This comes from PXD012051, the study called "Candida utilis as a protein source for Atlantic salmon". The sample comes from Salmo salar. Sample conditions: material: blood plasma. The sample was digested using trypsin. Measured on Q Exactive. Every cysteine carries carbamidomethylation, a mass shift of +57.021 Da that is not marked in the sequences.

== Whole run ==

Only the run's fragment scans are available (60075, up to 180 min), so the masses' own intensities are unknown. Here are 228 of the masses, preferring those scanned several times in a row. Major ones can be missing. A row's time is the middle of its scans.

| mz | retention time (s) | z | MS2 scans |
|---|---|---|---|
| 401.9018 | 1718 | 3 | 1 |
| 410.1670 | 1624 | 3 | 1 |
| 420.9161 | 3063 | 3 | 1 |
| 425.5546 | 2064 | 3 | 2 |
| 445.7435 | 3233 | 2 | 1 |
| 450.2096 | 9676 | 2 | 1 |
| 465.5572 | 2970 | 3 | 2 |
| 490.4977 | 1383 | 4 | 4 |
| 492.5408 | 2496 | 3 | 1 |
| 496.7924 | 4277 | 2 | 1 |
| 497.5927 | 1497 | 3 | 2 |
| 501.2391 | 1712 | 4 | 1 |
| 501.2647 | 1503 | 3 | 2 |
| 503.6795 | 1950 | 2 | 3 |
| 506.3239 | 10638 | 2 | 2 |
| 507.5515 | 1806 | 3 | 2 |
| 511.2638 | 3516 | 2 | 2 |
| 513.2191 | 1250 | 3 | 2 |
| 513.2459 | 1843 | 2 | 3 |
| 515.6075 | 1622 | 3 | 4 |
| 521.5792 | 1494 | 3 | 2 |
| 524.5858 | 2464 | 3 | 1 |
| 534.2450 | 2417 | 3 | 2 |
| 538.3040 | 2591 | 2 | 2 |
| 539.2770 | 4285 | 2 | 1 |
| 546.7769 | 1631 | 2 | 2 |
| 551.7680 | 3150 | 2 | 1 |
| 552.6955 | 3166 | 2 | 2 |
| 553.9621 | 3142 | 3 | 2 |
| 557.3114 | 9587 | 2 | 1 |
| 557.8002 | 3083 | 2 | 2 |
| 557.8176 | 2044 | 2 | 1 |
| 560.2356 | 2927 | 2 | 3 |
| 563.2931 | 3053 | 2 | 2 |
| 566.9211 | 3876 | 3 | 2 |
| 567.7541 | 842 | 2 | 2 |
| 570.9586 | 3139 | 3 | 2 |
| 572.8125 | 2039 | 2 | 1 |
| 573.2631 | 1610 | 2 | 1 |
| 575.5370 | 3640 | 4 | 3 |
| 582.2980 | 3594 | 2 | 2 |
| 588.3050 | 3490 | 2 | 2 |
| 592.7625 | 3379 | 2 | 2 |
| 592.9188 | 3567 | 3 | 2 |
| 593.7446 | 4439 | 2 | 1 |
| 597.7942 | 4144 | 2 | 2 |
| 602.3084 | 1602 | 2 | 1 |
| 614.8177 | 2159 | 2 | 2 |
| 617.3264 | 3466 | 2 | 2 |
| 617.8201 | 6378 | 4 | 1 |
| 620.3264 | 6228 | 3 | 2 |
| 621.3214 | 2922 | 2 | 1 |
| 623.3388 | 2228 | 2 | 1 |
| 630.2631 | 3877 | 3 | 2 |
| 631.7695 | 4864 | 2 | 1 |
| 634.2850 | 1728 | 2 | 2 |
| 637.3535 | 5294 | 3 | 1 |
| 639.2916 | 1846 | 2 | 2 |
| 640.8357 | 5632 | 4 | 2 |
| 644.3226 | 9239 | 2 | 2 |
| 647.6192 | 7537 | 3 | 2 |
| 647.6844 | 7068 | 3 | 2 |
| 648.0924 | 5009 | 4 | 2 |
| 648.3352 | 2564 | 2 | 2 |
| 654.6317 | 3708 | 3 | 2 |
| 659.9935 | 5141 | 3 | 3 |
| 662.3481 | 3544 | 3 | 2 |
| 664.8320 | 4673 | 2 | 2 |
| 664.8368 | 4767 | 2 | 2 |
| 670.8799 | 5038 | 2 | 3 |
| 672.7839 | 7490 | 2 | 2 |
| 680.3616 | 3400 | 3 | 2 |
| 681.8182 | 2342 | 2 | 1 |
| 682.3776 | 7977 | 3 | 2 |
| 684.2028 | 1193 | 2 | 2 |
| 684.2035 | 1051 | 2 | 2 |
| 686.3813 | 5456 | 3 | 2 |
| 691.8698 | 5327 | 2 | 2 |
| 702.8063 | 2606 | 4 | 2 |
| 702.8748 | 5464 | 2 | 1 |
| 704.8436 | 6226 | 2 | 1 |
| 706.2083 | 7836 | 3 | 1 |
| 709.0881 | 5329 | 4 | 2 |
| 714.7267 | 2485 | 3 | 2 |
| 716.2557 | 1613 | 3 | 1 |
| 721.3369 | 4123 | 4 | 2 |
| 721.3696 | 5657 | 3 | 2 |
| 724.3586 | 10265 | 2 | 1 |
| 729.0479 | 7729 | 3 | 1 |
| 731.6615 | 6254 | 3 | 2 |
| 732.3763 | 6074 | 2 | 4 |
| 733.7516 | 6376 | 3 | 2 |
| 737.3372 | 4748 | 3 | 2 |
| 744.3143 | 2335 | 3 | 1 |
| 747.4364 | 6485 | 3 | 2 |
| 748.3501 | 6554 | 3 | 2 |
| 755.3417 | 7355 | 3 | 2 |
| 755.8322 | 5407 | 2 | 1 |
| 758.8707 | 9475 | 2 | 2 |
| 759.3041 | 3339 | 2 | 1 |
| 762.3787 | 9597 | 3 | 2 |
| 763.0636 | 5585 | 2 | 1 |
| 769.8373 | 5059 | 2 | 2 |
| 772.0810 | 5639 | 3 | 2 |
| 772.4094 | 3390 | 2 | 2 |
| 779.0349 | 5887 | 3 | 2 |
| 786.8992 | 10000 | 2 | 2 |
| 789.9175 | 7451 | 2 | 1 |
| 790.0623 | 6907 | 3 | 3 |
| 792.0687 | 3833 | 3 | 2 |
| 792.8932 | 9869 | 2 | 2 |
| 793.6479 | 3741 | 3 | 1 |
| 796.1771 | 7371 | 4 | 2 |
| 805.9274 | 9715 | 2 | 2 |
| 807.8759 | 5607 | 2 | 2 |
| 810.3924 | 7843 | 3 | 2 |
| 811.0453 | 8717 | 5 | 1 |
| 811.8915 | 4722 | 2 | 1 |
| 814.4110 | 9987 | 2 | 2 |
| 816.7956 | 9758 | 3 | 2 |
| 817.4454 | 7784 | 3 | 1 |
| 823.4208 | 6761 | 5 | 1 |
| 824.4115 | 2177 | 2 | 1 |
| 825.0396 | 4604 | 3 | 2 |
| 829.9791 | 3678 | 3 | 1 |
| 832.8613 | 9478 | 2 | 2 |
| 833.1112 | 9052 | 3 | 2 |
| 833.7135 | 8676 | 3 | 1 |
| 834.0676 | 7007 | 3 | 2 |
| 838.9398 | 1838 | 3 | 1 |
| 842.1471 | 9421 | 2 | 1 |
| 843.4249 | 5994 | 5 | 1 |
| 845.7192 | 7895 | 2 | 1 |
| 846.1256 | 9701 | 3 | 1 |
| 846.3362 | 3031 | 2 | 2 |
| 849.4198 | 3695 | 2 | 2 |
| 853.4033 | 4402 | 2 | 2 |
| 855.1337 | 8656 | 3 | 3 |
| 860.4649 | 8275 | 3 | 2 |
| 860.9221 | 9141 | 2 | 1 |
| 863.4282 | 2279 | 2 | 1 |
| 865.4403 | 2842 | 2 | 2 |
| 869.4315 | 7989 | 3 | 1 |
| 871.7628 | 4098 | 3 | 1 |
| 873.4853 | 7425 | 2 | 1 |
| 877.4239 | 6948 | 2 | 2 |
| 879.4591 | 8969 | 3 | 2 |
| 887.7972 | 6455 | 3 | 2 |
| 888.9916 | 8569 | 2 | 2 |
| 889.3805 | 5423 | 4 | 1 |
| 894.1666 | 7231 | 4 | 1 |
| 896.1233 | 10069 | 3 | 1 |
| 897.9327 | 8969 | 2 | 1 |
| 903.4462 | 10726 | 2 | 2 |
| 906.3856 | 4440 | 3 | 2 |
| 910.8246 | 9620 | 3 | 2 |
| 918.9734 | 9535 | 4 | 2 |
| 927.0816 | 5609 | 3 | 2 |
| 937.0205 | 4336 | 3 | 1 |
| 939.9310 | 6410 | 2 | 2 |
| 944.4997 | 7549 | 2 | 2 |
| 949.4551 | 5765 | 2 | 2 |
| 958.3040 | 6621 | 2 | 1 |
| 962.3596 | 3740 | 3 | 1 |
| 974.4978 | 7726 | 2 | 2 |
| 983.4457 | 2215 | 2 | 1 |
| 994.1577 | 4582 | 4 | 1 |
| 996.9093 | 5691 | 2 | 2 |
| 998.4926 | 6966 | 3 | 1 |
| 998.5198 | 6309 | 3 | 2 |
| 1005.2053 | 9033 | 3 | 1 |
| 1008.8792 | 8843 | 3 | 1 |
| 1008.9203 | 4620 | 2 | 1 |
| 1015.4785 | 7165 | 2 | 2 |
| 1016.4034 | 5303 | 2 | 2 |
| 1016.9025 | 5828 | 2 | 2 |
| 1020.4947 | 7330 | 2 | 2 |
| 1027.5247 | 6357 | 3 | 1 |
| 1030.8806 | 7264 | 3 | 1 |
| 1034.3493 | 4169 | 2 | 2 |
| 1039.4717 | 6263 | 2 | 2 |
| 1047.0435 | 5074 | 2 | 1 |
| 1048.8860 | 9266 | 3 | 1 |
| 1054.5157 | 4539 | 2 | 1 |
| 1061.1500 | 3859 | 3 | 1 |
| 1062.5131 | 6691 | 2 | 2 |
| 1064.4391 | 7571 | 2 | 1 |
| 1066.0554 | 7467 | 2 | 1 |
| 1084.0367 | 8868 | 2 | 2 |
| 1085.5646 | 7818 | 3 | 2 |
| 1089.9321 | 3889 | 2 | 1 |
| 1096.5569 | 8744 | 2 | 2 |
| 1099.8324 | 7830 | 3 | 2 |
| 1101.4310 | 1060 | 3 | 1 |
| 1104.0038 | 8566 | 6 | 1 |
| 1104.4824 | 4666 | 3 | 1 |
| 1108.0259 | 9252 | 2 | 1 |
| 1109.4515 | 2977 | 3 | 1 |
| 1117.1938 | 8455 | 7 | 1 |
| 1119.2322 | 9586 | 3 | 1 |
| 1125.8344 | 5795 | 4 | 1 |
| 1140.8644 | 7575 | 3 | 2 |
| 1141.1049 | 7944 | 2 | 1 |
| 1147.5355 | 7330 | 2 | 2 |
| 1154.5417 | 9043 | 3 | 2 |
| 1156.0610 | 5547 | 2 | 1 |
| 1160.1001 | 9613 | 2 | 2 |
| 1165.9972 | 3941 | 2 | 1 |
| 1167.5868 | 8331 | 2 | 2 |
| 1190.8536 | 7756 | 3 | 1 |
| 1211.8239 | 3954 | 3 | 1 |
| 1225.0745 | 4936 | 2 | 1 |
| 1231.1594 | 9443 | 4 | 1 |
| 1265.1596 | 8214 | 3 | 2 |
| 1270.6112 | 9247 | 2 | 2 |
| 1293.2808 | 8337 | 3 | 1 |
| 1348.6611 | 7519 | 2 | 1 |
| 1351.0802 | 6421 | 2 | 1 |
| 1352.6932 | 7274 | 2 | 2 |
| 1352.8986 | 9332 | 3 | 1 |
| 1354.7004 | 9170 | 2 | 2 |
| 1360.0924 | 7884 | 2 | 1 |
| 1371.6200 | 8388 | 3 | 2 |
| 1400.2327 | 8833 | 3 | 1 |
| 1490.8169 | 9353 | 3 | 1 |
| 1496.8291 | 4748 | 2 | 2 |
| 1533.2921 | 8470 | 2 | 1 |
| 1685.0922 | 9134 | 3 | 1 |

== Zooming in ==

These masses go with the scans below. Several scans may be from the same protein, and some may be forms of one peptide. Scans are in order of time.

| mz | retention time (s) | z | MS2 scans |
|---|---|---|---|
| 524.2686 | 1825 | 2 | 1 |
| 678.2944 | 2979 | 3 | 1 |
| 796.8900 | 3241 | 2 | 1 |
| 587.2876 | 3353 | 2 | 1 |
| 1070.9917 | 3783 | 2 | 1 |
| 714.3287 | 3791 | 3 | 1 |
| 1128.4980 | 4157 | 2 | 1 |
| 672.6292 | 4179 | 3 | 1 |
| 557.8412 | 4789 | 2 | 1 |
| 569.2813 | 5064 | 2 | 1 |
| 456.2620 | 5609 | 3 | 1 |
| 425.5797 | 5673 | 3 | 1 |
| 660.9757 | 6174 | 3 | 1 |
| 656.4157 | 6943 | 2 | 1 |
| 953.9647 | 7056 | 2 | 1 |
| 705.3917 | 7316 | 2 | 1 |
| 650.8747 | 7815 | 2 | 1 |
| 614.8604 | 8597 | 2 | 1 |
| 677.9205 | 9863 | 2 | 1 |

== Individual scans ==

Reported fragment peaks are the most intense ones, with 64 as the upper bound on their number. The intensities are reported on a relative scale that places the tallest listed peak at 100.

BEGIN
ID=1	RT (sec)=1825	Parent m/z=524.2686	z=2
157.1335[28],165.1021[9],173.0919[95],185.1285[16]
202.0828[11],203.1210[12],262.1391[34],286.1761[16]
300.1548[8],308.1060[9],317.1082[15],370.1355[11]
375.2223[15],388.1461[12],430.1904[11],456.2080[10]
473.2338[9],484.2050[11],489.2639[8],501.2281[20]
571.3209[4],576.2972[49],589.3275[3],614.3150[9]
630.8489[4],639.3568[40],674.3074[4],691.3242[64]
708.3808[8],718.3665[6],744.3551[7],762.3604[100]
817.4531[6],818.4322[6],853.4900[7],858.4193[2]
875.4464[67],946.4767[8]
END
What each peak is: y2 +DK at 262.1391, y3 +I at 375.2223, y4 +N at 489.2639, y5 +S at 576.2972, y6 +D at 691.3242, y7 +A at 762.3604, y8 +L at 875.4464, y9 +A at 946.4767, b2 +TA at 173.0919, b3 +L at 286.1761, y7-H2O at 744.3551, y8-NH3 at 858.4193, internal AL-CO at 157.1335, internal AL at 185.1285, internal SN at 202.0828, internal LAD at 300.1548, internal DSN at 317.1082, internal ADSN at 388.1461, internal DSNI at 430.1904
Interpretation: TALADSNIDK (confidence 99%)

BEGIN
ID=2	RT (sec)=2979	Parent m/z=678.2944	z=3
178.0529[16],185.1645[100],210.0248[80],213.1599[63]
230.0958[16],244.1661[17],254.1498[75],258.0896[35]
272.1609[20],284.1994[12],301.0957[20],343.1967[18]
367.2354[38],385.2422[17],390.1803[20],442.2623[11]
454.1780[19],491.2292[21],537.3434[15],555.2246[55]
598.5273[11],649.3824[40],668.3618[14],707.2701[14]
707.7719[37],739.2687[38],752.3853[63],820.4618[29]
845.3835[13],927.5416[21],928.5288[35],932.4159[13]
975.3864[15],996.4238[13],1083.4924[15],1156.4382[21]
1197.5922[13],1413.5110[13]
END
What each peak is: y3 +CM(+15.99)K at 454.1780, y4 +T at 555.2246, b2 +IV at 213.1599, b3 +A at 284.1994, b4 +T at 385.2422, y3-CH4SO at 390.1803, y4-CH4SO at 491.2292, b4-H2O at 367.2354, a2 at 185.1645, internal VAT-H2O at 254.1498, internal VAT at 272.1609
Interpretation: IVATTAPCCSGDMITCM(+15.99)K isolated at M+1 (confidence 85%)

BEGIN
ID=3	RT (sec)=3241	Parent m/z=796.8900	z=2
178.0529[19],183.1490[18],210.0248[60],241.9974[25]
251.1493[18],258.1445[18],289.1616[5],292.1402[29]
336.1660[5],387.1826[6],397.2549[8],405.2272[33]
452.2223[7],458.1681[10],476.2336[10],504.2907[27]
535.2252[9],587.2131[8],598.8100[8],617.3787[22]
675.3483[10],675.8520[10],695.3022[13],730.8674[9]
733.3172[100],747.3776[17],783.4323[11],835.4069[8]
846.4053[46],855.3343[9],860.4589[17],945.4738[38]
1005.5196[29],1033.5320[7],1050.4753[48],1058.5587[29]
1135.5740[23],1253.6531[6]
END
What each peak is: y4 at 476.2336, y6 +PC at 733.3172, y7 +L at 846.4053, y8 +V at 945.4738, y9 +L at 1058.5587, y12^2 +PGH at 675.3483, b5 at 535.2252, b7 +LV at 747.3776, b8 +L at 860.4589, y2-H2O at 258.1445, y3-H2O at 387.1826, y13-NH3^2 at 730.8674, internal PGH at 292.1402, internal PGHL at 405.2272, internal PCAE at 458.1681, internal PGHLV at 504.2907, internal PCAEE at 587.2131, internal PGHLVL at 617.3787, y12^2 isotope at 675.8520
Interpretation: DQPGHLVLPCAEEK (confidence 90%)

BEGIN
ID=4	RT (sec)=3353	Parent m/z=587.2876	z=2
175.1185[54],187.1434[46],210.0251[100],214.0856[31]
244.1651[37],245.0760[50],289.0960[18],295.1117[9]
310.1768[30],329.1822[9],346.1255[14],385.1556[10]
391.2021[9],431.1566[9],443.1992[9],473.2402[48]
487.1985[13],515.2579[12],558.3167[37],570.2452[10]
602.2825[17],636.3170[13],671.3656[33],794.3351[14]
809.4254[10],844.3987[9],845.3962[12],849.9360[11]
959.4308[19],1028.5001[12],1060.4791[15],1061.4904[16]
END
What each peak is: y2 +YK at 310.1768, y3 +Y at 473.2402, y4 +E at 602.2825, y6 +EI at 844.3987, y7 +D at 959.4308, y8 +T at 1060.4791, a2 at 187.1434, internal TDE at 346.1255, y8 isotope at 1061.4904
Interpretation: ITDEIEYYK (confidence 99%)

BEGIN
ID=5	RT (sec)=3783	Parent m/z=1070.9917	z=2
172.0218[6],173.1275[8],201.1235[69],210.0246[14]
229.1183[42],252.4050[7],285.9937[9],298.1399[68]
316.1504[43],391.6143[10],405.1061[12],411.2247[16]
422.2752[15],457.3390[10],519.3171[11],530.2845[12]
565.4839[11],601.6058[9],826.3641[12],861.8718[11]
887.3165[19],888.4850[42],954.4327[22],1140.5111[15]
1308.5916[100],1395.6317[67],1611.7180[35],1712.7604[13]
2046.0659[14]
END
What each peak is: y3 +FKK at 422.2752, y6 +CED at 826.3641, y7 +Q at 954.4327, y9 +AD at 1140.5111, y11 +PA at 1308.5916, y12 +S at 1395.6317, y14 +SE at 1611.7180, y15 +T at 1712.7604, b2 +DL at 229.1183, b3 +S at 316.1504, b5 +LT at 530.2845, b3-H2O at 298.1399, b4-H2O at 411.2247, a2 at 201.1235, internal CED at 405.1061
Interpretation: DLSLTSESPAADQCEDFKK (confidence 99%)

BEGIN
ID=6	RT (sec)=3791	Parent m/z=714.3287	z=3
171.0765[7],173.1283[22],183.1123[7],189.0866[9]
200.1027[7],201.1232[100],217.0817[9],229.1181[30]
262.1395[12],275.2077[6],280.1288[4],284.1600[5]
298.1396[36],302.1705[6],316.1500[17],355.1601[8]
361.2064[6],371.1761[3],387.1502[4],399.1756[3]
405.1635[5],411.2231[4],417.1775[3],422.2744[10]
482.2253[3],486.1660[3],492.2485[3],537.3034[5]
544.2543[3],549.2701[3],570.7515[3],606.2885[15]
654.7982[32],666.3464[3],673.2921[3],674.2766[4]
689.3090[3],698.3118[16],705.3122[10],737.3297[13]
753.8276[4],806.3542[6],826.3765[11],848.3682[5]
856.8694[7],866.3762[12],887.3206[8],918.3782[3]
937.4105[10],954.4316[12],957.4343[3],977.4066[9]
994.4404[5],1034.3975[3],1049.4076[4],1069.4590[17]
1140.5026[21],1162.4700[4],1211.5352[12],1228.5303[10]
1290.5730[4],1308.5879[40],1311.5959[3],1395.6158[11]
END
Same neutral mass as scan 5, at another charge and at about the same time. Recurring here: that scan's b2, b3, y3, y6, y7, y9, y11 and y12.
What each peak is: y2 +KK at 275.2077, y3 +F at 422.2744, y4 +D at 537.3034, y5 +E at 666.3464, y6 +C at 826.3765, y7 +Q at 954.4316, y8 +D at 1069.4590, y9 +A at 1140.5026, y9^2 at 570.7515, y10 +A at 1211.5352, y11 +P at 1308.5879, y11^2 at 654.7982, y12 +S at 1395.6158, y12^2 at 698.3118, y14^2 +SE at 806.3542, y15^2 +T at 856.8694, b2 +DL at 229.1181, b3 +S at 316.1500, y7-NH3 at 937.4105, y11-H2O at 1290.5730, y12-H2O^2 at 689.3090, y13-H2O^2 at 753.8276, y15-NH3^2 at 848.3682, b3-H2O at 298.1396, b4-H2O at 411.2231, a2 at 201.1232, internal TS-H2O at 171.0765, internal TS at 189.0866, internal SE at 217.0817, internal SLT-H2O at 284.1600, internal SLT at 302.1705, internal PAAD at 355.1601, internal TSES at 405.1635
Interpretation: DLSLTSESPAADQCEDFKK (confidence 99%)

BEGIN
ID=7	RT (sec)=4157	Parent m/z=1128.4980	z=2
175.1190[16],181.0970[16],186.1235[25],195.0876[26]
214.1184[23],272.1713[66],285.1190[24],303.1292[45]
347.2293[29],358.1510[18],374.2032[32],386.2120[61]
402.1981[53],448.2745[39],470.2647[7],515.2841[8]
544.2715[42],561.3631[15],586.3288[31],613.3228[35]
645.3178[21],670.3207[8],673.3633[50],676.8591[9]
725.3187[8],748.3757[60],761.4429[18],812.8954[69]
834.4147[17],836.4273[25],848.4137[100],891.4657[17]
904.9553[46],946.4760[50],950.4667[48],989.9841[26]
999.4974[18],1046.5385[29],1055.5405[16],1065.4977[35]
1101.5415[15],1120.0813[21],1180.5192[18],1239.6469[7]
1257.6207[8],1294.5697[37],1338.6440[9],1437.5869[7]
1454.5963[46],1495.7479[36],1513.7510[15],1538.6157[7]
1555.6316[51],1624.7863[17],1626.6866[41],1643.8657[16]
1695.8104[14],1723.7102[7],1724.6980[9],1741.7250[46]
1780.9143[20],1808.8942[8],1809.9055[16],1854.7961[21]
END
What each peak is: y1 +R at 175.1190, y2 +P at 272.1713, y3 +N at 386.2120, y5 +SI at 586.3288, y6 +S at 673.3633, y7 +Y at 836.4273, y8 +N at 950.4667, y9 +D at 1065.4977, y10 +D at 1180.5192, y11 +N at 1294.5697, y12 +C at 1454.5963, y13 +T at 1555.6316, y14 +A at 1626.6866, y15 +D at 1741.7250, y16 +L at 1854.7961, b3 +STN at 303.1292, b4 +V at 402.1981, b5 +L at 515.2841, y12-NH3 at 1437.5869, y13-NH3 at 1538.6157, y15-H2O at 1723.7102, y15-NH3 at 1724.6980, b3-H2O at 285.1190, a4 at 374.2032, internal NV-CO at 186.1235, internal NV at 214.1184
Interpretation: STNVLDATCNDDNYSSINPR (confidence 99%)

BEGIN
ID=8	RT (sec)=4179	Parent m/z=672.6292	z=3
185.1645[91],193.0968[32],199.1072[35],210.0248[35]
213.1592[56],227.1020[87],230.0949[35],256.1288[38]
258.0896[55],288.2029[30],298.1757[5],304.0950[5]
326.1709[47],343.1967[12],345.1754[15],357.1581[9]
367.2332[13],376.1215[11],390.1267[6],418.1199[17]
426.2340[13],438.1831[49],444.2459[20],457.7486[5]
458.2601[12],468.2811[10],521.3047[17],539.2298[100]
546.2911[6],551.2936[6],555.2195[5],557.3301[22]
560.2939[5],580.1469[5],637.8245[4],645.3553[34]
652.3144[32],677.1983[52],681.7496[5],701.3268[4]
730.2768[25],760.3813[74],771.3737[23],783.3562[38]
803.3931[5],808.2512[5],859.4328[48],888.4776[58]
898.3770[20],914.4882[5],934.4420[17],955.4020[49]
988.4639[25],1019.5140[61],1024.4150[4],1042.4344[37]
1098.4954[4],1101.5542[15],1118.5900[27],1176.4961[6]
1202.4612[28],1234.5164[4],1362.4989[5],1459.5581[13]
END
What each peak is: y3 +CMK at 438.1831, y4 +T at 539.2298, y5 +I at 652.3144, y6 +M at 783.3562, y7 +D at 898.3770, y8 +G at 955.4020, y9 +S at 1042.4344, y10 +C at 1202.4612, y11 +C at 1362.4989, y11^2 at 681.7496, y12 +P at 1459.5581, y12^2 at 730.2768, b2 +IV at 213.1592, b6 at 557.3301, y9-H2O at 1024.4150, b4-H2O at 367.2332, b5-H2O at 468.2811, a2 at 185.1645, internal GDM at 304.0950, internal ATTA at 345.1754, internal PCC at 418.1199, internal PCCSGD at 677.1983
Interpretation: IVATTAPCCSGDMITCMK (confidence 99%)

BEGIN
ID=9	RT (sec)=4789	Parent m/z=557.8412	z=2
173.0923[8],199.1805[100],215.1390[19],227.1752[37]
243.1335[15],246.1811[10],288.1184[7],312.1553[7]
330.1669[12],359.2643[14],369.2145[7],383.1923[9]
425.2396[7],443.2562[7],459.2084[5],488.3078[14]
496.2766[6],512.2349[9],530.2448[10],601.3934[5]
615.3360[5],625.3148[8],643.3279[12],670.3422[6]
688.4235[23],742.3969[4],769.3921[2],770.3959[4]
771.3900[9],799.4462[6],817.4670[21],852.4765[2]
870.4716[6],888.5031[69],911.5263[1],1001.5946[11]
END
What each peak is: y2 +VK at 246.1811, y3 +L at 359.2643, y4 +E at 488.3078, y5 +I at 601.3934, y6 +S at 688.4235, y7 +E at 817.4670, y8 +A at 888.5031, y9 +L at 1001.5946, b2 +LL at 227.1752, b5-H2O at 496.2766, a2 at 199.1805, internal IE-CO at 215.1390, internal IE at 243.1335, internal AES at 288.1184, internal ESI-H2O at 312.1553, internal ESI at 330.1669, internal ESIE at 459.2084
Interpretation: LLAESIELVK (confidence 99%)

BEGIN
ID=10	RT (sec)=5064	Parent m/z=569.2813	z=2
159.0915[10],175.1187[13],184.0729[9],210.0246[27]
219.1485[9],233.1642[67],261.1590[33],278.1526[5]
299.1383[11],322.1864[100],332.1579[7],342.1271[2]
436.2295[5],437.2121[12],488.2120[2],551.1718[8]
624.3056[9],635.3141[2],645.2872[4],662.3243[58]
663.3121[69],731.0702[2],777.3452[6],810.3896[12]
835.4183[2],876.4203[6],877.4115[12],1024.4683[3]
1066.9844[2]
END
What each peak is: y1 +R at 175.1187, y2 +F at 322.1864, y3 +N(+0.98) at 437.2121, y5 +PE at 663.3121, y5^2 at 332.1579, y7 +VD at 877.4115, y8 +F at 1024.4683, b2 +LF at 261.1590, a2 at 233.1642, internal DPE at 342.1271
Interpretation: LFVDPEN(+0.98)FR (confidence 98%)

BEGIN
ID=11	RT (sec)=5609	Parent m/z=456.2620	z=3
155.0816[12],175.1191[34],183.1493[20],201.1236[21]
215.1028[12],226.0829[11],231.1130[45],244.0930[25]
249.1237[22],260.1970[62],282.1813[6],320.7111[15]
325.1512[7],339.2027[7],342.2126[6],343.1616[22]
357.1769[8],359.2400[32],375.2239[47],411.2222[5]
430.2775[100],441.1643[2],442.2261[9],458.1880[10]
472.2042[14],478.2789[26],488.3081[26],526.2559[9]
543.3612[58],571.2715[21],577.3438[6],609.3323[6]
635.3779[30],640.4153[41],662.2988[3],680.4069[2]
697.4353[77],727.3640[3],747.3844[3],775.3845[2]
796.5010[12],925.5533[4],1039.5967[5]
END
What each peak is: y1 +R at 175.1191, y3 +LA at 359.2400, y4 +A at 430.2775, y5 +L at 543.3612, y6 +P at 640.4153, y6^2 at 320.7111, y7 +G at 697.4353, y8 +V at 796.5010, y9 +E at 925.5533, y10 +N at 1039.5967, b2 +VD at 215.1028, b4 +IN at 442.2261, b5 +E at 571.2715, b7 +VG at 727.3640, y3-NH3 at 342.2126, y7-NH3 at 680.4069, internal GP at 155.0816, internal NE-H2O at 226.0829, internal NE at 244.0930, internal PLA at 282.1813, internal GPLA at 339.2027, internal DIN at 343.1616, internal INE at 357.1769, internal DINE at 472.2042
Interpretation: VDINEVGPLALAR (confidence 99%)

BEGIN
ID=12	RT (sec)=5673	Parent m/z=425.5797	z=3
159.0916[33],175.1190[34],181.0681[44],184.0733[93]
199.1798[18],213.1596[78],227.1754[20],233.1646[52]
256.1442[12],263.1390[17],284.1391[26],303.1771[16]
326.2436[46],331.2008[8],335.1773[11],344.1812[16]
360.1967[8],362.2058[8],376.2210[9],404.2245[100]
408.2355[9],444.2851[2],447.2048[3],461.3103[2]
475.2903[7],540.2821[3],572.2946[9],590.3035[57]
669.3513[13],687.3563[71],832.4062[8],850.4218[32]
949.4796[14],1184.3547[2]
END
What each peak is: y1 +R at 175.1190, y2 +Q at 303.1771, y3 +T at 404.2245, y4 +W at 590.3035, y5 +P at 687.3563, y5^2 at 344.1812, y6 +Y at 850.4218, y7 +V at 949.4796, b2 +VL at 213.1596, b3 +I at 326.2436, y4-H2O at 572.2946, y5-H2O at 669.3513, y5-H2O^2 at 335.1773, y6-H2O at 832.4062, internal LI-CO at 199.1798, internal LI at 227.1754, internal PW-CO at 256.1442, internal VY at 263.1390, internal PW at 284.1391, internal IVY at 376.2210, internal YPW at 447.2048, imm W at 159.0916
Interpretation: VLIVYPWTQR (confidence 99%)

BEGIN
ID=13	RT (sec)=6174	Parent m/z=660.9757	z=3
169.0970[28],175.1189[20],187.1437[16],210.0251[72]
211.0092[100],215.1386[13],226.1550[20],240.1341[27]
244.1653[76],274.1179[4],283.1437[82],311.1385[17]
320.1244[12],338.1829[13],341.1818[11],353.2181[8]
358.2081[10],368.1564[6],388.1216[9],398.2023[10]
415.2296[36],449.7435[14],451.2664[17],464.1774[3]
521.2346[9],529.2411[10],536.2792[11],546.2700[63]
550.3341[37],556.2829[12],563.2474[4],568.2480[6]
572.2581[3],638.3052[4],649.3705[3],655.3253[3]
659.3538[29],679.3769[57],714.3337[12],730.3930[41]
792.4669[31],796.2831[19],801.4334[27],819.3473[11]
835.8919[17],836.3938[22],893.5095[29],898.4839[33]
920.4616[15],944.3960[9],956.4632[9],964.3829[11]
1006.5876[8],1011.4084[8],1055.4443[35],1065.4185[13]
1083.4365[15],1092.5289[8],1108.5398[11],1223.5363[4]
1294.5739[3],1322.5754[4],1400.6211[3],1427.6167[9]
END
What each peak is: y2 +PK at 244.1653, y3 +N at 358.2081, y4 +G at 415.2296, y5 +M at 546.2700, y6 +I at 659.3538, y7 +A at 730.3930, y8 +A at 801.4334, y9 +P at 898.4839, y9^2 at 449.7435, y17^2 at 835.8919, b2 +YF at 311.1385, b3 +G at 368.1564, b7 at 796.2831, b10 +VST at 1083.4365, b13 +PAA at 1322.5754, y2-H2O at 226.1550, y3-NH3 at 341.1818, y4-NH3 at 398.2023, y5-NH3 at 529.2411, b9-H2O at 964.3829, b10-H2O at 1065.4185, a2 at 283.1437, a10 at 1055.4443, a13 at 1294.5739, internal PA at 169.0970, internal PAA at 240.1341, internal PAAI at 353.2181, y17^2 isotope at 836.3938
Interpretation: YFGSFGDVSTPAAIMGNPK + a sodium ion in place of a proton (+21.982 Da) (site open) (confidence 90%)

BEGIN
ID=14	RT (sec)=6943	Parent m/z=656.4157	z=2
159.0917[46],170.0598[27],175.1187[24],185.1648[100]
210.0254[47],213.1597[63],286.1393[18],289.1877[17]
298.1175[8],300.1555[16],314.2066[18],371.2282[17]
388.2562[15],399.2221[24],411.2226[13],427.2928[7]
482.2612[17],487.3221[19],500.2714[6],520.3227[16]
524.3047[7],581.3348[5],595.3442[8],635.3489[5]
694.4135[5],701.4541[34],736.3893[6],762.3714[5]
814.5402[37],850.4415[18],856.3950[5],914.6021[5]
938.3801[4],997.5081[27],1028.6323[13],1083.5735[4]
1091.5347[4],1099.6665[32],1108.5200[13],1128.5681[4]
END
What each peak is: y3 +AAK at 289.1877, y4 +V at 388.2562, y5 +V at 487.3221, y7 +TI at 701.4541, y8 +L at 814.5402, y10 +DV at 1028.6323, y11 +A at 1099.6665, b2 +VL at 213.1597, b4 +AD at 399.2221, y4-NH3 at 371.2282, b7-H2O at 694.4135, a2 at 185.1648, internal ADV at 286.1393, internal LAD at 300.1555, internal VLT at 314.2066, internal VLTI at 427.2928
Interpretation: VLADVLTIVVAAK (confidence 99%)

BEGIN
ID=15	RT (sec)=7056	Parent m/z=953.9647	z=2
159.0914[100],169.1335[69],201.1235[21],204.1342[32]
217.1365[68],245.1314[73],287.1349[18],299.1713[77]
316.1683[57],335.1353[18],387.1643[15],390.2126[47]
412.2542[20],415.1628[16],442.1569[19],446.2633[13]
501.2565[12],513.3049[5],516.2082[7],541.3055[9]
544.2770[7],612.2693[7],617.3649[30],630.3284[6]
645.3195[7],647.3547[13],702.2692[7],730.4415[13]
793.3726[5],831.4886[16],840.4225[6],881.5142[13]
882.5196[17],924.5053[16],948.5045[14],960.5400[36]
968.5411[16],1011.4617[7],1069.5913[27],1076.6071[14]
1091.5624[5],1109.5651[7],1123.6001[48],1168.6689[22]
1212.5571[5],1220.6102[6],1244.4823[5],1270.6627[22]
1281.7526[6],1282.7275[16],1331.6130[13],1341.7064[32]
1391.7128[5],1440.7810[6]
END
What each peak is: y2 +GK at 204.1342, y3 +W at 390.2126, y6 +SAV at 647.3547, y9 +STI at 948.5045, y10 +K at 1076.6071, y13 +DAE at 1391.7128, b3 +(+42.01)-ADW at 415.1628, b4 +T at 516.2082, b6 +DA at 702.2692, y6-NH3 at 630.3284, a3 at 387.1643, imm W at 159.0914
Interpretation: (+42.01)-ADWTDAEKSTISAVWGK (confidence 99%)

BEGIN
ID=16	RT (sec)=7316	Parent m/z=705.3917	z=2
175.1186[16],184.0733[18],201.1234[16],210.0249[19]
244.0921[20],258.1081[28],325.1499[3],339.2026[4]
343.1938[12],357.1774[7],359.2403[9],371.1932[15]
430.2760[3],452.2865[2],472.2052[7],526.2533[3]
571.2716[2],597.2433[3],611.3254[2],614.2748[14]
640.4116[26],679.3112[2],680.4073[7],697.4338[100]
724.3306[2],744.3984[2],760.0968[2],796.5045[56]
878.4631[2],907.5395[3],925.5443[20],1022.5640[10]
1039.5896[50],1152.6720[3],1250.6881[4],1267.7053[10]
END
Against scan 11, this peptide measures about 43.00 Da heavier. Recurring here: scan 11's y1, y3, y4, y6, y7, y8, y9 and y10. Shifted by that mass: scan 11's b2 to 258.1081, b5 to 614.2748.
What each peak is: y1 +R at 175.1186, y3 +LA at 359.2403, y4 +A at 430.2760, y6 +PL at 640.4116, y7 +G at 697.4338, y8 +V at 796.5045, y9 +E at 925.5443, y10 +N at 1039.5896, y11 +I at 1152.6720, y12 +D at 1267.7053, b2 +(+43.01)-VD at 258.1081, b3 +I at 371.1932, b5 +NE at 614.2748, y7-NH3 at 680.4073, y9-H2O at 907.5395, y10-NH3 at 1022.5640, b5-NH3 at 597.2433, a3 at 343.1938, internal NE at 244.0921, internal GPLA at 339.2026, internal INE at 357.1774, internal DINE at 472.2052
Interpretation: (+43.01)-VDINEVGPLALAR (confidence 85%)

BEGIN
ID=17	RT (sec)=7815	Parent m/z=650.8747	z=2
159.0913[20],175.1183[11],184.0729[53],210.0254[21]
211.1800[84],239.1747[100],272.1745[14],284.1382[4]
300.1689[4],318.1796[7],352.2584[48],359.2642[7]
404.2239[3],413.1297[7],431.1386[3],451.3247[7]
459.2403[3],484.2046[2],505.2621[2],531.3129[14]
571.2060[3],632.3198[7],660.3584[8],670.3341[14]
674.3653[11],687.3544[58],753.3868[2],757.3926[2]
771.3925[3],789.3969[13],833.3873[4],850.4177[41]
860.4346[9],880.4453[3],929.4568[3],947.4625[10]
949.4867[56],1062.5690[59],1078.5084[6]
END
Compared with scan 12, this peptide measures about 26.02 Da heavier. Shared peaks include scan 12's y1, y3, y5, y6 and y7. Shifted by that mass: that scan's b2 to 239.1747, b3 to 352.2584.
What each peak is: y1 +R at 175.1183, y3 +TQ at 404.2239, y5 +PW at 687.3544, y6 +Y at 850.4177, y7 +V at 949.4867, y8 +I at 1062.5690, b2 +(+26.02)-VL at 239.1747, b3 +I at 352.2584, b4 +V at 451.3247, y5-NH3 at 670.3341, y6-NH3 at 833.3873, a2 at 211.1800, internal PW at 284.1382, imm W at 159.0913
Interpretation: (+26.02)-VLIVYPWTQR (confidence 85%)

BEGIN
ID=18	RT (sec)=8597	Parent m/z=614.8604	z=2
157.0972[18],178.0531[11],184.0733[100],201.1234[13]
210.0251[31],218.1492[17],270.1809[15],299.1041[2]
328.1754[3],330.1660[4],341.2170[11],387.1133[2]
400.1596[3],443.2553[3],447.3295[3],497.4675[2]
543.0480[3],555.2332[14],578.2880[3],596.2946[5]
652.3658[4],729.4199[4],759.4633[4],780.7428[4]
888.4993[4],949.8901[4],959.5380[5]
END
What each peak is: y2 +KA at 218.1492, y7 at 759.4633, y8 +E at 888.4993, y9 +A at 959.5380, b1 +(+43.01)-L at 157.0972, b2 +L at 270.1809, b3 +A at 341.2170, y2-NH3 at 201.1234, b6-H2O at 652.3658, internal ESI at 330.1660
Interpretation: (+43.01)-LLAESIELVKA (confidence 85%)

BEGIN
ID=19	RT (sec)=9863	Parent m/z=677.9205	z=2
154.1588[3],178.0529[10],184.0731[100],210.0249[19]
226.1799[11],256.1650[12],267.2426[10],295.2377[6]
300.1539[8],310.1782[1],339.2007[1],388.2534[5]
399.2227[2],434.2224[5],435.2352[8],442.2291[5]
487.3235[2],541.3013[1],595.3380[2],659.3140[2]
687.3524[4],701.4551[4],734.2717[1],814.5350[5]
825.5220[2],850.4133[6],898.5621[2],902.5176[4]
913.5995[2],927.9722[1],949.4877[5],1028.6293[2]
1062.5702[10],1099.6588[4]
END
Relative to scan 14, the neutral mass is about 43.01 Da heavier. Recurring here: that scan's y4, y5, y7, y8, y10 and y11. Moved by the same mass: that scan's b2 to 256.1650, b4 to 442.2291.
What each peak is: y4 at 388.2534, y5 +V at 487.3235, y7 +TI at 701.4551, y8 +L at 814.5350, y9 +V at 913.5995, y10 +D at 1028.6293, y11 +A at 1099.6588, b2 +(+43.01)-VL at 256.1650, b4 +AD at 442.2291, b5 +V at 541.3013
Interpretation: (+43.01)-VLADVLTIVVAAK (confidence 85%)

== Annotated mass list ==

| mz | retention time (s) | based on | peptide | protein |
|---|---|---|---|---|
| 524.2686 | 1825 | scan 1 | TALADSNIDK | Albumin 2-like (A0A1S3M7K5) |
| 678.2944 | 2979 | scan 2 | IVATTAPCCSGDMITCM(+15.99)K isolated at M+1 | Albumin 2-like (A0A1S3M7K5) |
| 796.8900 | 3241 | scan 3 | DQPGHLVLPCAEEK | Albumin 2-like (A0A1S3M7K5) |
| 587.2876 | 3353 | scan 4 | ITDEIEYYK | Albumin 2-like (A0A1S3M7K5) |
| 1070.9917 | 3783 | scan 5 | DLSLTSESPAADQCEDFKK | Albumin 2-like (A0A1S3M7K5) |
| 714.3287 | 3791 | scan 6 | DLSLTSESPAADQCEDFKK | Albumin 2-like (A0A1S3M7K5) |
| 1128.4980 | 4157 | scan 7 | STNVLDATCNDDNYSSINPR | Albumin 2-like (A0A1S3M7K5) |
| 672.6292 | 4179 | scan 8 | IVATTAPCCSGDMITCMK | Albumin 2-like (A0A1S3M7K5) |
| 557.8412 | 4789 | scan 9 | LLAESIELVK | Albumin 2-like (A0A1S3M7K5) |
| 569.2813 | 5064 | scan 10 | LFVDPEN(+0.98)FR | a variant or close relative of HBB1 |
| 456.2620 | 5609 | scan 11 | VDINEVGPLALAR | HBB1 (or a close relative) |
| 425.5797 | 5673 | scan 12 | VLIVYPWTQR | HBB1 (or a close relative) |
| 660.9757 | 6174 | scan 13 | YFGSFGDVSTPAAIMGNPK with a sodium ion in place of a proton (+21.982 Da) (unlocalised) | HBB1 (or a close relative) |
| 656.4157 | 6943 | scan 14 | VLADVLTIVVAAK | a variant or close relative of HBB1 |
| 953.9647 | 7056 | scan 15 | (+42.01)-ADWTDAEKSTISAVWGK | a variant or close relative of HBB1 |
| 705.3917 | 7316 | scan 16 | (+43.01)-VDINEVGPLALAR | HBB1 (or a close relative) |
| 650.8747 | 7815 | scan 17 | (+26.02)-VLIVYPWTQR | HBB1 (or a close relative) |
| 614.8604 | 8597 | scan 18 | (+43.01)-LLAESIELVKA | Albumin 2-like (A0A1S3M7K5) |
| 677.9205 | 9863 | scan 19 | (+43.01)-VLADVLTIVVAAK | a variant or close relative of HBB1 |

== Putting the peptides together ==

- Scans 1, 2, 3, 4, 5, 6, 7, 8, 9 and 18: 8 peptides of Albumin 2-like (LOC106570911, A0A1S3M7K5). These scans cover residues 127-145, 256-273, 392-401, 403-411, 462-495 and 598-608 of its 608 residues.
- Scans 10, 11, 12, 13, 14, 15, 16, 17 and 19: 6 peptides of Hemoglobin subunit beta-1 (HBB1, C0H824) or of its close relatives.